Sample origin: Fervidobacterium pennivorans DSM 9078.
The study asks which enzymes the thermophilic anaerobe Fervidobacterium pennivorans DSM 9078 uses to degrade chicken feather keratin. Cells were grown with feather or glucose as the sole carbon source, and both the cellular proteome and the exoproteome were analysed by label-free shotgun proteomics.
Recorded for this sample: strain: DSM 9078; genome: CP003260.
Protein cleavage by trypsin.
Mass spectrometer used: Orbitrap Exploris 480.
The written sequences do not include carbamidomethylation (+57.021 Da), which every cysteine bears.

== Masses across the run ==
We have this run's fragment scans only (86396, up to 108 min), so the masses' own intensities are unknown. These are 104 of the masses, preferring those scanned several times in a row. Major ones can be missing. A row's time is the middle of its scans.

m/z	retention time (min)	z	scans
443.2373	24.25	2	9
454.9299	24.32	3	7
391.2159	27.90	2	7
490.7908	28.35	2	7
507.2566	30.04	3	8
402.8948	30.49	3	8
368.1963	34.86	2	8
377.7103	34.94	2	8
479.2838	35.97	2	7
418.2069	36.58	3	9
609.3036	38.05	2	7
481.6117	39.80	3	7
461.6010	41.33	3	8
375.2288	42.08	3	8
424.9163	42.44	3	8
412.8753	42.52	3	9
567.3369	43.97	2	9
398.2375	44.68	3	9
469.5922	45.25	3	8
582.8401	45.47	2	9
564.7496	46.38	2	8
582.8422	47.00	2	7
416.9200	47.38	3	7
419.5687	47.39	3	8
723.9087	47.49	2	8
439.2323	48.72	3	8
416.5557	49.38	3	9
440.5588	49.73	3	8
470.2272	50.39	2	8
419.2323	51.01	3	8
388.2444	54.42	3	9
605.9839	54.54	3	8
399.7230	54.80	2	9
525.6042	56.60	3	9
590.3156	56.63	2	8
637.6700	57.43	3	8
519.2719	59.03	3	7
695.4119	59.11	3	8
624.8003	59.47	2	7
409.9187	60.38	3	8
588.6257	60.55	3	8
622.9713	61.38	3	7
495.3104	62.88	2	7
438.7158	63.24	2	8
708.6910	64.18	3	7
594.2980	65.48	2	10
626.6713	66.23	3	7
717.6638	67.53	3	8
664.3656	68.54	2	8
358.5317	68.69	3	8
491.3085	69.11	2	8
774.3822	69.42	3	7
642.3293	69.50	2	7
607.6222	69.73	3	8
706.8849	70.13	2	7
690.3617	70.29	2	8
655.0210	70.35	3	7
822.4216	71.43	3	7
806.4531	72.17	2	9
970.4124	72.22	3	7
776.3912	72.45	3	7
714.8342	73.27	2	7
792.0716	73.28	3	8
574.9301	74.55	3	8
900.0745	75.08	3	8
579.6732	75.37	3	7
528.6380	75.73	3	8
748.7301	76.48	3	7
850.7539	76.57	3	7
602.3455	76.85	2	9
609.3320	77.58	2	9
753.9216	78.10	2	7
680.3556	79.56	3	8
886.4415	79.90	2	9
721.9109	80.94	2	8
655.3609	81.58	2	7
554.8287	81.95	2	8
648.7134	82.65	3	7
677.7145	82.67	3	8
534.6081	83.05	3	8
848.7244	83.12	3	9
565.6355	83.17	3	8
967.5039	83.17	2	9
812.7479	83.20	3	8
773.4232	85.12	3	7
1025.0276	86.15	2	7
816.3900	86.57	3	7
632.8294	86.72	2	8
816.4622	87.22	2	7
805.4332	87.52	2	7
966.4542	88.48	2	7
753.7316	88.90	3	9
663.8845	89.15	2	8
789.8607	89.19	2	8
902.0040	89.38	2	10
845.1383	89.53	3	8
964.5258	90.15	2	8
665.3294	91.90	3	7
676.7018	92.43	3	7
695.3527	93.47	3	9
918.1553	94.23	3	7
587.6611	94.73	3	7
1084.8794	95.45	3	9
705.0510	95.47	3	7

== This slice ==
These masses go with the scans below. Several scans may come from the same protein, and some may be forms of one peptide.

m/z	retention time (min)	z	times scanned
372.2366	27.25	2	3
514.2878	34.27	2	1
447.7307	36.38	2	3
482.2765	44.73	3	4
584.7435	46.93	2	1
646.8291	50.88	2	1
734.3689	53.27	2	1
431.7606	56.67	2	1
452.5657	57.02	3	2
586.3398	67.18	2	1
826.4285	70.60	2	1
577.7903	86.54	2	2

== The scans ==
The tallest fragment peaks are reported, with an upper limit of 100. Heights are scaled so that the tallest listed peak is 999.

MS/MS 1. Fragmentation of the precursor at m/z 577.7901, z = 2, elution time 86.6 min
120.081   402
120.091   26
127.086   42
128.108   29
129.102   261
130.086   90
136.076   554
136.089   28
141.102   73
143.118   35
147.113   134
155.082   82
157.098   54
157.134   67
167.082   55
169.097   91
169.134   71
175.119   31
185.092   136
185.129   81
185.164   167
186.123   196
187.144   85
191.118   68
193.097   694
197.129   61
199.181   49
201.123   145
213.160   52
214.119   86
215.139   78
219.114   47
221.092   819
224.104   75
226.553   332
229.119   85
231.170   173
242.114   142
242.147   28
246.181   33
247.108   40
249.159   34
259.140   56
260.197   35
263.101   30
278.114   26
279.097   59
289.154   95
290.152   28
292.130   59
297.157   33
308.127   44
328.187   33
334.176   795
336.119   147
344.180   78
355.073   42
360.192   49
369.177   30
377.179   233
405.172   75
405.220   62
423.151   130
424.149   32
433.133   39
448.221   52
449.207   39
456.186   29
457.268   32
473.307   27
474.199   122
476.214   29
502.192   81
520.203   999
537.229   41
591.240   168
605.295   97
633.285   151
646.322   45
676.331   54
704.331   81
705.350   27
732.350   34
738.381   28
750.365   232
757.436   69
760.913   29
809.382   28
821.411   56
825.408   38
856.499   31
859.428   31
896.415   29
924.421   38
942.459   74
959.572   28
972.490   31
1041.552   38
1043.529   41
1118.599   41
Peak annotations: none made
Leading candidate: not identified

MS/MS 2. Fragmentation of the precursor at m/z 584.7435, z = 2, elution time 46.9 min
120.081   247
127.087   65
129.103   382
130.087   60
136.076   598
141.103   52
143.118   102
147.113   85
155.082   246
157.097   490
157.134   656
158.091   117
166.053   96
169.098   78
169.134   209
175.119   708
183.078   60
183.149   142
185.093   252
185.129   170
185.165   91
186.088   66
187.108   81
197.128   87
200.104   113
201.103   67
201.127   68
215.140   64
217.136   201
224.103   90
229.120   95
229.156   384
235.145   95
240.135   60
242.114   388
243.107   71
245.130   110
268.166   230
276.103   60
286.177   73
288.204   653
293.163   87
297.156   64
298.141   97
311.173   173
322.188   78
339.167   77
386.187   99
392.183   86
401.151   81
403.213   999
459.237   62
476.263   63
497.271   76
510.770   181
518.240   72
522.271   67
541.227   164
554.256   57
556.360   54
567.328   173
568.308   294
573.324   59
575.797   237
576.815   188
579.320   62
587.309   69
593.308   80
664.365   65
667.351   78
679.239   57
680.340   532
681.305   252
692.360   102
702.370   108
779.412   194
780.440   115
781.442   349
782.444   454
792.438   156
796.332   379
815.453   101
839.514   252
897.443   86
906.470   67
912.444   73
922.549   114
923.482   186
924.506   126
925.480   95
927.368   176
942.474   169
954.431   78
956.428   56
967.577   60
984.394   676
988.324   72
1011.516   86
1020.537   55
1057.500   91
Peak annotations: none made
Leading candidate: no confident match

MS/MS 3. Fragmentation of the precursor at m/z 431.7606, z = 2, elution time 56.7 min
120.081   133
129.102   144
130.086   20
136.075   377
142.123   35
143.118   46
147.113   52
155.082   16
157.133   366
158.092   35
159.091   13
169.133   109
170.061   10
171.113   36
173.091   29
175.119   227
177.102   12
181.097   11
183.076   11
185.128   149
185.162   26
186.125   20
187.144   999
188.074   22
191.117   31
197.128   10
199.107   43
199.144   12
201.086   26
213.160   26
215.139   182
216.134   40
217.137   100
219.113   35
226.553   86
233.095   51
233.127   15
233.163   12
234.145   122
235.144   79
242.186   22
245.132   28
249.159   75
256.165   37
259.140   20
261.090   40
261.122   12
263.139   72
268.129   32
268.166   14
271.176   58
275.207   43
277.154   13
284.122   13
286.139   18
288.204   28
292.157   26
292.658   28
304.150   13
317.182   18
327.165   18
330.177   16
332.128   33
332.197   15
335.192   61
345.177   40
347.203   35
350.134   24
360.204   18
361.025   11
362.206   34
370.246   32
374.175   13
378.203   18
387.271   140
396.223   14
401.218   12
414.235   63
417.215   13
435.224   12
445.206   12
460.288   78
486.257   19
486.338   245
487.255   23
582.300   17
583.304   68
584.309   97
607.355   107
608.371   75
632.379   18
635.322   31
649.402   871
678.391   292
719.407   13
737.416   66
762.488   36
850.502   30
Peak annotations: 175.119 y1, 347.203 y3, 460.288 y4, 607.355 y5, 678.391 y6, 185.128 b2, 256.165 b3, 158.092 y1-NH3, 259.140 y2-NH3, 330.177 y3-NH3, 157.133 a2, 332.197 int. IAF, 120.081 imm(F)
Leading candidate: AIAFLATR 95%
Protein: UDP-N-acetylglucosamine 1-carboxyvinyltransferase (murA, H9U9P4)

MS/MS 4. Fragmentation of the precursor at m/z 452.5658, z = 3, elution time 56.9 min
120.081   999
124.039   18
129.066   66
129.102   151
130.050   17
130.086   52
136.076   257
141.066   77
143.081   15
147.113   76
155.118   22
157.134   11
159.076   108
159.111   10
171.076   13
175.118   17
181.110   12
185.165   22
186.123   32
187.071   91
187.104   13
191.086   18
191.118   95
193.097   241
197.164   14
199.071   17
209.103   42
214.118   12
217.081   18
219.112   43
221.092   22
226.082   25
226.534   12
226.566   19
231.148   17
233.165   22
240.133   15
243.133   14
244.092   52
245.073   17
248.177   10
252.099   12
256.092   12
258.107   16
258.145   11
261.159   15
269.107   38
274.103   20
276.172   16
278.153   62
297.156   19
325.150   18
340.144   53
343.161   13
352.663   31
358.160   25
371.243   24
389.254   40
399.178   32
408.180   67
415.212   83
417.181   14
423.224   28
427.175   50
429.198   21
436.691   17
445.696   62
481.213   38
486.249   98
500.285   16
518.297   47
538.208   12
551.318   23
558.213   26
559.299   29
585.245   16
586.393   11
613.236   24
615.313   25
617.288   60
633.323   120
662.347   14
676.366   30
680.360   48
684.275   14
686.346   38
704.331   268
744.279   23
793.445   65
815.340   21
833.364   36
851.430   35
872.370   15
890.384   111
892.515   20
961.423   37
Peak annotations: 147.113 y1, 423.224 y3, 551.318 y4, 680.360 y5, 793.445 y6, 892.515 y7, 221.092 b2, 129.102 y1-H2O, 130.086 y1-NH3, 258.145 y2-H2O, 662.347 y5-H2O, 559.299 y9-H2O(2+), 193.097 a2, 325.150 int. ENV-H2O, 343.161 int. ENV, 518.297 int. IEKF, 120.081 imm(F), 136.076 imm(Y)
Leading candidate: GYENVIEKFEK 99%
Protein: UDP-N-acetylglucosamine 1-carboxyvinyltransferase (murA, H9U9P4)

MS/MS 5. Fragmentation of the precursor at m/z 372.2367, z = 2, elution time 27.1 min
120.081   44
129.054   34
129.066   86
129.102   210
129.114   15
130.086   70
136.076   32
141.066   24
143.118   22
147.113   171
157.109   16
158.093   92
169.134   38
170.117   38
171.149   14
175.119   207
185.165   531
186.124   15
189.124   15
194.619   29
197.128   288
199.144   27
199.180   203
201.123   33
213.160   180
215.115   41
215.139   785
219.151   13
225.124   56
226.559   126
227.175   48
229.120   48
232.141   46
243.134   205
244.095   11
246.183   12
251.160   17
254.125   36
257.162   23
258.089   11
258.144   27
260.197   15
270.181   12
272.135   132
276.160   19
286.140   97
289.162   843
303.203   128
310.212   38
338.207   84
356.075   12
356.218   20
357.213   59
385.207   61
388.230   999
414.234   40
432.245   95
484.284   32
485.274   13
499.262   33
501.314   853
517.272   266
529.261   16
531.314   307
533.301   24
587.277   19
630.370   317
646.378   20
Peak annotations: 147.113 y1, 246.183 y2, 303.203 y3, 432.245 y4, 531.314 y5, 213.160 b2, 129.102 y1-H2O, 130.086 y1-NH3, 414.234 y4-H2O, 185.165 a2, 286.140 int. VEG, 385.207 int. VVEG
Leading candidate: IVVEGVK 95%
Protein: UDP-N-acetylglucosamine 1-carboxyvinyltransferase (murA, H9U9P4)
Probably mixed in: EIIVGGR/2 at m/z 372.22, with 175.119 y1, 232.141 y2, 243.134 b2, 289.162 y3, 356.218 b3, 388.230 y4, 501.314 y5

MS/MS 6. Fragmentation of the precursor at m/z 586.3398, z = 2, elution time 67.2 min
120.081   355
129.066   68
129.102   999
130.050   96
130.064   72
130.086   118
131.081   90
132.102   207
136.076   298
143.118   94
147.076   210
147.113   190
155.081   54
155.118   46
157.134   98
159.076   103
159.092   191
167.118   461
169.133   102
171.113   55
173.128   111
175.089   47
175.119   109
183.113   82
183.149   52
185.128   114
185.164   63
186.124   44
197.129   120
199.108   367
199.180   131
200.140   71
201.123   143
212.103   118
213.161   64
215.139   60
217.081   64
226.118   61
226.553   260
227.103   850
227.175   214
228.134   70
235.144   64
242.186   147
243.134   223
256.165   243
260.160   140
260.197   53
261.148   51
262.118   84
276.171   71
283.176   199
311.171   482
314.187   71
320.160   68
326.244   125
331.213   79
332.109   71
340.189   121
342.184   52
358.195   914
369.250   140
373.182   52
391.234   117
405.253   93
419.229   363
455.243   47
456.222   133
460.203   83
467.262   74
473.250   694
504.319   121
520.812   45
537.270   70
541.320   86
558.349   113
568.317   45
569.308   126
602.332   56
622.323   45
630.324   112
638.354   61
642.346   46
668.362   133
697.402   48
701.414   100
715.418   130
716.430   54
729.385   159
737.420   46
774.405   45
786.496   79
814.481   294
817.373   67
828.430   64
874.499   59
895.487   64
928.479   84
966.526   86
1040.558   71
Peak annotations: 132.102 y1, 261.148 y2, 358.195 y3, 668.362 y7, 242.186 b2, 405.253 b3, 504.319 b4, 715.418 b7, 814.481 b8, 1040.558 b10, 243.134 y2-H2O, 340.189 y3-H2O, 697.402 b7-H2O, 136.076 imm(Y)
Leading candidate: IKYVPGGVPEI 99%
Protein: UDP-N-acetylglucosamine 1-carboxyvinyltransferase (murA, H9U9P4)
Probably mixed in: TGTVTDDVASAVSEFKK/3 at m/z 585.63, with 147.113 y1, 159.076 b2, 638.354 y5, 737.420 y6, 895.487 y8, 966.526 y9

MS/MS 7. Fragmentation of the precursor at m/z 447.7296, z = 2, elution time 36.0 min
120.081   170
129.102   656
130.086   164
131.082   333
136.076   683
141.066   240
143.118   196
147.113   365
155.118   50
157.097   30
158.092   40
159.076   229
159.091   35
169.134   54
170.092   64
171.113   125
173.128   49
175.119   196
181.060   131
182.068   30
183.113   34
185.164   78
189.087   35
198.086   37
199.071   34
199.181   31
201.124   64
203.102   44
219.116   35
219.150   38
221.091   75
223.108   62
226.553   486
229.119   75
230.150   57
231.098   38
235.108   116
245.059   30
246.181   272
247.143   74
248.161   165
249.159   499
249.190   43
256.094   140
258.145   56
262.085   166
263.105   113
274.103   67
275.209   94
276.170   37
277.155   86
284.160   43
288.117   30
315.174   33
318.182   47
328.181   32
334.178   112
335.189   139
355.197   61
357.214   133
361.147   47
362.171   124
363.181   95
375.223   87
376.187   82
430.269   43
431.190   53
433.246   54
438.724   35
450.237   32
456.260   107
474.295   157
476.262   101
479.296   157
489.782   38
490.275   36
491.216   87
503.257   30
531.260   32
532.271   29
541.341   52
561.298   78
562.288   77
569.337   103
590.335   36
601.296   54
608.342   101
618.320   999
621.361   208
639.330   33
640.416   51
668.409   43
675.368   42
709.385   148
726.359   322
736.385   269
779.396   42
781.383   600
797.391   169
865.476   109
Peak annotations: 147.113 y1, 246.181 y2, 375.223 y3, 474.295 y4, 621.361 y5, 736.385 y6, 159.076 b2, 274.103 b3, 129.102 y1-H2O, 130.086 y1-NH3, 357.214 y3-H2O, 141.066 b2-H2O, 256.094 b3-H2O, 131.082 a2, 438.724 prec-H2O(2+), 362.171 int. DFV, 376.187 int. FVE, 491.216 int. DFVE, 120.081 imm(F)
Leading candidate: GTDFVEVK 90%
Protein: UDP-N-acetylglucosamine 1-carboxyvinyltransferase (murA, H9U9P4)
Probably mixed in: NM[+15.9949]VIGVTEGFKK/3 at m/z 446.91, with 262.085 b2, 275.209 y2, 479.296 y4, 531.260 b5, 608.342 y5, 709.385 y6, 865.476 y8

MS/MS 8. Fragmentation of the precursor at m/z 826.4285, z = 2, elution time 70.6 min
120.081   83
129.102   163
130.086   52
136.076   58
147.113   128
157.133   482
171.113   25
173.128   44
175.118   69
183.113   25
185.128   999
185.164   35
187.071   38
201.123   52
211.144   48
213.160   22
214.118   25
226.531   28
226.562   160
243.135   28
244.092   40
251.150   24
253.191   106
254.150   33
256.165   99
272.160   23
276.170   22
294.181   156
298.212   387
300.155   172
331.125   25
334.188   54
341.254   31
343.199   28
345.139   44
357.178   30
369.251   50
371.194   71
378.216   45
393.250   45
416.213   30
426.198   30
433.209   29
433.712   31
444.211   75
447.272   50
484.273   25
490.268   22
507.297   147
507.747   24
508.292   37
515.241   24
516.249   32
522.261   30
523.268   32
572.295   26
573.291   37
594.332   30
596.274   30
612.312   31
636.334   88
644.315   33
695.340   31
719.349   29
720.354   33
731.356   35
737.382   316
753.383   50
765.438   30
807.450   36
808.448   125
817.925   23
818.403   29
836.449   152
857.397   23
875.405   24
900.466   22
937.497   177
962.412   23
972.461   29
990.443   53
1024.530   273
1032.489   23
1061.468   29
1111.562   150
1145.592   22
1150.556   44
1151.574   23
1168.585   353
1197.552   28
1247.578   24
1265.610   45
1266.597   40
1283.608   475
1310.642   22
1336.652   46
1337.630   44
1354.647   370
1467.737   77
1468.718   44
Peak annotations: 147.113 y1, 294.181 y2, 393.250 y3, 507.297 y4, 636.334 y5, 737.382 y6, 836.449 y7, 937.497 y8, 1024.530 y9, 1111.562 y10, 1168.585 y11, 1283.608 y12, 1354.647 y13, 1467.737 y14, 185.128 b2, 298.212 b3, 369.251 b4, 484.273 b5, 129.102 y1-H2O, 130.086 y1-NH3, 276.170 y2-H2O, 490.268 y4-NH3, 720.354 y6-NH3, 1265.610 y12-H2O, 1337.630 y13-NH3, 157.133 a2, 341.254 a4, 173.128 int. TV-CO, 183.113 int. TV-H2O, 187.071 int. AD, 201.123 int. TV, 214.118 int. NV, 244.092 int. EN, 256.165 int. ALA, 300.155 int. LAD, 331.125 int. ADGS, 345.139 int. TEN, 357.178 int. LADG, 371.194 int. ALAD, 444.211 int. VTEN, 120.081 imm(F)
Leading candidate: LALADGSSTVTENVFK 99%
Protein: UDP-N-acetylglucosamine 1-carboxyvinyltransferase (murA, H9U9P4)

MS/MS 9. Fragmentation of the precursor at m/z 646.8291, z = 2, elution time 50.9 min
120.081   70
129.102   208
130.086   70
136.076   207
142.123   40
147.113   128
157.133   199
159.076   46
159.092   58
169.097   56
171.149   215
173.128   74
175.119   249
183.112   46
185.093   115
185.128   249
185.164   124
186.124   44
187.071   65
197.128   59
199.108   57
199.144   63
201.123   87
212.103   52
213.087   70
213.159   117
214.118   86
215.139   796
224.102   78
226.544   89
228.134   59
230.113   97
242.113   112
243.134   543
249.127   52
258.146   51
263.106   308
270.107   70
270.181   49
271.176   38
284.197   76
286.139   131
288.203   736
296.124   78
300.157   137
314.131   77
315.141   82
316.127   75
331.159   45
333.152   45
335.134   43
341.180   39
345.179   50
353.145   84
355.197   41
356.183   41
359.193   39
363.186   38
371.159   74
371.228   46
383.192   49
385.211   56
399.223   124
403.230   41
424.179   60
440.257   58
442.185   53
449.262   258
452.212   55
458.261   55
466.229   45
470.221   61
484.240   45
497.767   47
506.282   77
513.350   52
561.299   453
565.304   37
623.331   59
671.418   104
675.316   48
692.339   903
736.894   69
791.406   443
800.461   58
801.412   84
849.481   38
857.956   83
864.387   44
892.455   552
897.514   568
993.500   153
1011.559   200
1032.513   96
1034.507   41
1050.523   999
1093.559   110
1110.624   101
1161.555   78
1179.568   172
Peak annotations: 175.119 y1, 288.203 y2, 403.230 y3, 561.299 y5, 692.339 y6, 791.406 y7, 892.455 y8, 993.500 y9, 1050.523 y10, 1179.568 y11, 243.134 b2, 300.157 b3, 271.176 y2-NH3, 675.316 y6-NH3, 1032.513 y10-H2O, 1161.555 y11-H2O, 383.192 b4-H2O, 484.240 b5-H2O, 215.139 a2, 159.076 int. GT, 173.128 int. TV-CO, 183.112 int. TV-H2O, 187.071 int. EG, 201.123 int. TV, 359.193 int. GTTV
Leading candidate: LEGTTVMGTDLR 99%
Protein: UDP-N-acetylglucosamine 1-carboxyvinyltransferase (murA, H9U9P4)

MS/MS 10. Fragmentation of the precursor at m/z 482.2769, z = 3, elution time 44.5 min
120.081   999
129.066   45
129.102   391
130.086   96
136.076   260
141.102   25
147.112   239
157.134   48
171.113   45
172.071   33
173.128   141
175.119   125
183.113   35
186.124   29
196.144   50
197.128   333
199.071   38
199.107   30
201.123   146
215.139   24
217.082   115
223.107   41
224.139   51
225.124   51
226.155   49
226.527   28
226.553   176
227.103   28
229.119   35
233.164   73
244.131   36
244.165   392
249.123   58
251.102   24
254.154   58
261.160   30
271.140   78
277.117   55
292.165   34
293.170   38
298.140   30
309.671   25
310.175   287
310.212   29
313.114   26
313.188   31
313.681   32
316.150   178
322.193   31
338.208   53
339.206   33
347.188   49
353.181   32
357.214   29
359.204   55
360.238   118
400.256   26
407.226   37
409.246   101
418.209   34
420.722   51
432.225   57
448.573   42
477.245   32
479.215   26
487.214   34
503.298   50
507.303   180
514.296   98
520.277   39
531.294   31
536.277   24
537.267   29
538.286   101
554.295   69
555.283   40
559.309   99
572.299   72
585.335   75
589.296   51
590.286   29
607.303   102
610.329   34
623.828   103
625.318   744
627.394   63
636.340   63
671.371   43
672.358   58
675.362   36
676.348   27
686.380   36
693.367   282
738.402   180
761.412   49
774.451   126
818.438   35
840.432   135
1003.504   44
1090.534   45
Peak annotations: 147.112 y1, 244.165 y2, 400.256 y4, 514.296 y5, 774.451 y7, 357.214 b3, 572.299 b5, 671.371 b6, 818.438 b7, 129.102 y1-H2O, 130.086 y1-NH3, 226.155 y2-H2O, 339.206 b3-H2O, 554.295 b5-H2O, 555.283 b5-NH3, 271.140 int. NGV, 432.225 int. FING, 120.081 imm(F)
Leading candidate: IKDNTVFINGVPK 99%
Protein: UDP-N-acetylglucosamine 1-carboxyvinyltransferase (murA, H9U9P4)
Probably mixed in: KDLSYFGEFGKR/3 at m/z 482.92, with 175.119 y1, 244.131 b2, 360.238 y3, 507.303 y4, 607.303 b5, 693.367 y6, 840.432 y7, 1003.504 y8, 1090.534 y9

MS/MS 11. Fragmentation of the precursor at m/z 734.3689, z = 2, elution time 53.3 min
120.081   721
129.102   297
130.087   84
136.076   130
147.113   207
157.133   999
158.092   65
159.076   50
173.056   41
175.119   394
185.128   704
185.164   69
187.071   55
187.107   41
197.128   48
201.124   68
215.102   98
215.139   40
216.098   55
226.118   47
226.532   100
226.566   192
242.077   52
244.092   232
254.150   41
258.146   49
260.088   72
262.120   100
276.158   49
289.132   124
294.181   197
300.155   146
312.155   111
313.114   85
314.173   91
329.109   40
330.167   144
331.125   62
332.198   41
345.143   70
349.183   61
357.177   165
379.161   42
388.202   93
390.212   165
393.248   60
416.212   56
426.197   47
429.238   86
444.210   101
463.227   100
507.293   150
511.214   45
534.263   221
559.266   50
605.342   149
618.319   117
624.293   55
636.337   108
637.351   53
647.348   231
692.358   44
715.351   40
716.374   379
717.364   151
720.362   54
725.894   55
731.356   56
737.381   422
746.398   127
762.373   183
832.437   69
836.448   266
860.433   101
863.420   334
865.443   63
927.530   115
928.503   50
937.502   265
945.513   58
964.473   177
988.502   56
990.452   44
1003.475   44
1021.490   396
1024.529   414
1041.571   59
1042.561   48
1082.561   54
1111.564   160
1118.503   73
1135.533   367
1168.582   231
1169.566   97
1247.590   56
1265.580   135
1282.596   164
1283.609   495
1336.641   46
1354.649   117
Relative to scan 8, the neutral mass is about 184.12 Da lighter. The peaks in common include that scan's y6, y7, y8, y9, y10, y11, y12 and y13. Shifted by that mass: scan 8's b5 to 300.155 (b3 here).
Peak annotations: 147.113 y1, 294.181 y2, 393.248 y3, 507.293 y4, 636.337 y5, 737.381 y6, 836.448 y7, 937.502 y8, 1024.529 y9, 1111.564 y10, 1168.582 y11, 1283.609 y12, 1354.649 y13, 185.128 b2, 300.155 b3, 357.177 b4, 444.210 b5, 731.356 b8, 129.102 y1-H2O, 130.087 y1-NH3, 618.319 y5-H2O, 720.362 y6-NH3, 1336.641 y13-H2O, 426.197 b5-H2O, 157.133 a2, 416.212 a5, 159.076 int. AD-CO, 173.056 int. DG, 187.071 int. AD, 201.124 int. TV, 216.098 int. EN-CO, 242.077 int. DGS-H2O, 244.092 int. EN, 260.088 int. DGS, 312.155 int. VTE-H2O, 330.167 int. VTE, 331.125 int. ADGS, 120.081 imm(F)
Leading candidate: LADGSSTVTENVFK 99%
Protein: UDP-N-acetylglucosamine 1-carboxyvinyltransferase (murA, H9U9P4)

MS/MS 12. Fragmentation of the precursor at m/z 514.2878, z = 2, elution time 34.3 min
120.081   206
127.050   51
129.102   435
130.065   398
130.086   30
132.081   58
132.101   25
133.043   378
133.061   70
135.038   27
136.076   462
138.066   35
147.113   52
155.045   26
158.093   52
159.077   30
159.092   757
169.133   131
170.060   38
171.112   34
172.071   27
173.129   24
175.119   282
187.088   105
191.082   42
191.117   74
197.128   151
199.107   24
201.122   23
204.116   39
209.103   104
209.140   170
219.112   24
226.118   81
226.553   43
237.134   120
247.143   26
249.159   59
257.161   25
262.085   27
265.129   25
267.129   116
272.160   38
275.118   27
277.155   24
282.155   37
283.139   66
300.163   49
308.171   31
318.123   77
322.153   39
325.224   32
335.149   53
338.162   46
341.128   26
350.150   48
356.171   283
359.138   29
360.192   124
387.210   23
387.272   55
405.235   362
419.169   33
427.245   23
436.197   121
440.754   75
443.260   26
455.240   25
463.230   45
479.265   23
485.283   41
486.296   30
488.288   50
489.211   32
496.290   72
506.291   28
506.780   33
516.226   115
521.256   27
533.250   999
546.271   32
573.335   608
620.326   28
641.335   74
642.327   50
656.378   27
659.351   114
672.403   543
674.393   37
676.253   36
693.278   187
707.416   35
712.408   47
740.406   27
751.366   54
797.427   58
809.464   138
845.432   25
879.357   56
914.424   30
Peak annotations: 175.119 y1, 387.272 y3, 573.335 y5, 672.403 y6, 809.464 y7, 405.235 y7(2+), 440.754 y8(2+), 219.112 b2, 356.171 b3, 455.240 b4, 158.093 y1-NH3, 257.161 y2-NH3, 338.162 b3-H2O, 191.117 a2, 427.245 a4, 308.171 int. AHV, 120.081 imm(F)
Leading candidate: FAHVGELVR 99%
Protein: UDP-N-acetylglucosamine 1-carboxyvinyltransferase (murA, H9U9P4)
Probably mixed in: GNKPVYWCPTCR/3 at m/z 513.24, with 172.071 b2, 335.149 y2, 436.197 y3, 496.290 b5, 533.250 y4, 659.351 b6, 693.278 y5, 845.432 b7, 879.357 y6

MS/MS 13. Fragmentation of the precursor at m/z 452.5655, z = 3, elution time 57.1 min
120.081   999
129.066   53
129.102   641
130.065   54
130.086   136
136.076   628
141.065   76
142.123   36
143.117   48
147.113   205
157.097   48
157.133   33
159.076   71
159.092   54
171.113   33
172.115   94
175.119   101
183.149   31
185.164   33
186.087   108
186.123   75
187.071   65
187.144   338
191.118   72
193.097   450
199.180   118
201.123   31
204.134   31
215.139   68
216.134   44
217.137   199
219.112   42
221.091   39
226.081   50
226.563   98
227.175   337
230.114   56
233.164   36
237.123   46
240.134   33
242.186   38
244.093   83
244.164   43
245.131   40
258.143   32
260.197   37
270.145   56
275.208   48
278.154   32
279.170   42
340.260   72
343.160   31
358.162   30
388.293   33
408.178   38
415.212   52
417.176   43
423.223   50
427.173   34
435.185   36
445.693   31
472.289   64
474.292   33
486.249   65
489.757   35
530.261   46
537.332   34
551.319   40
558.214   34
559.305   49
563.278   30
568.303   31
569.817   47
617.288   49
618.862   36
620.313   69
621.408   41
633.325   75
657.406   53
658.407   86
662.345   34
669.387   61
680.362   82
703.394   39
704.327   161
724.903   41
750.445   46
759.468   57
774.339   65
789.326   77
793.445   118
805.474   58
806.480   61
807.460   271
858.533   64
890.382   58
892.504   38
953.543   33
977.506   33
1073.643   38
The same precursor as scan 4 and at about the same time. Shared peaks include that scan's b2, y1, y3, y4, y5 and y6.
Peak annotations: 147.113 y1, 423.223 y3, 551.319 y4, 680.362 y5, 793.445 y6, 568.303 y9(2+), 221.091 b2, 129.102 y1-H2O, 130.086 y1-NH3, 258.143 y2-H2O, 662.345 y5-H2O, 193.097 a2, 343.160 int. ENV, 120.081 imm(F), 136.076 imm(Y)
Leading candidate: GYENVIEKFEK 99%
Protein: UDP-N-acetylglucosamine 1-carboxyvinyltransferase (murA, H9U9P4)

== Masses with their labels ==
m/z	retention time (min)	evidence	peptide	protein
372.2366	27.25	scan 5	IVVEGVK	murA
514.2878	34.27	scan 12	FAHVGELVR	murA
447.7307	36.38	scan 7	GTDFVEVK	murA
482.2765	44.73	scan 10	IKDNTVFINGVPK	murA
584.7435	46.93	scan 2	unknown	-
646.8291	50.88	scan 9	LEGTTVMGTDLR	murA
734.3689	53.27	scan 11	LADGSSTVTENVFK	murA
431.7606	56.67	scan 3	AIAFLATR	murA
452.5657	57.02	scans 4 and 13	GYENVIEKFEK	murA
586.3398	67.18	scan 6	IKYVPGGVPEI	murA
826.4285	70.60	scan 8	LALADGSSTVTENVFK	murA
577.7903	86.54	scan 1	unknown	-

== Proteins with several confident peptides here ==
- Scans 3, 4, 5, 6, 7, 8, 9, 10, 11, 12 and 13: 10 peptides of UDP-N-acetylglucosamine 1-carboxyvinyltransferase (murA, H9U9P4). These scans cover residues 214-220, 240-247, 277-284, 314-329, 332-340, 347-371, 398-408 and 413-423 of its 423 residues.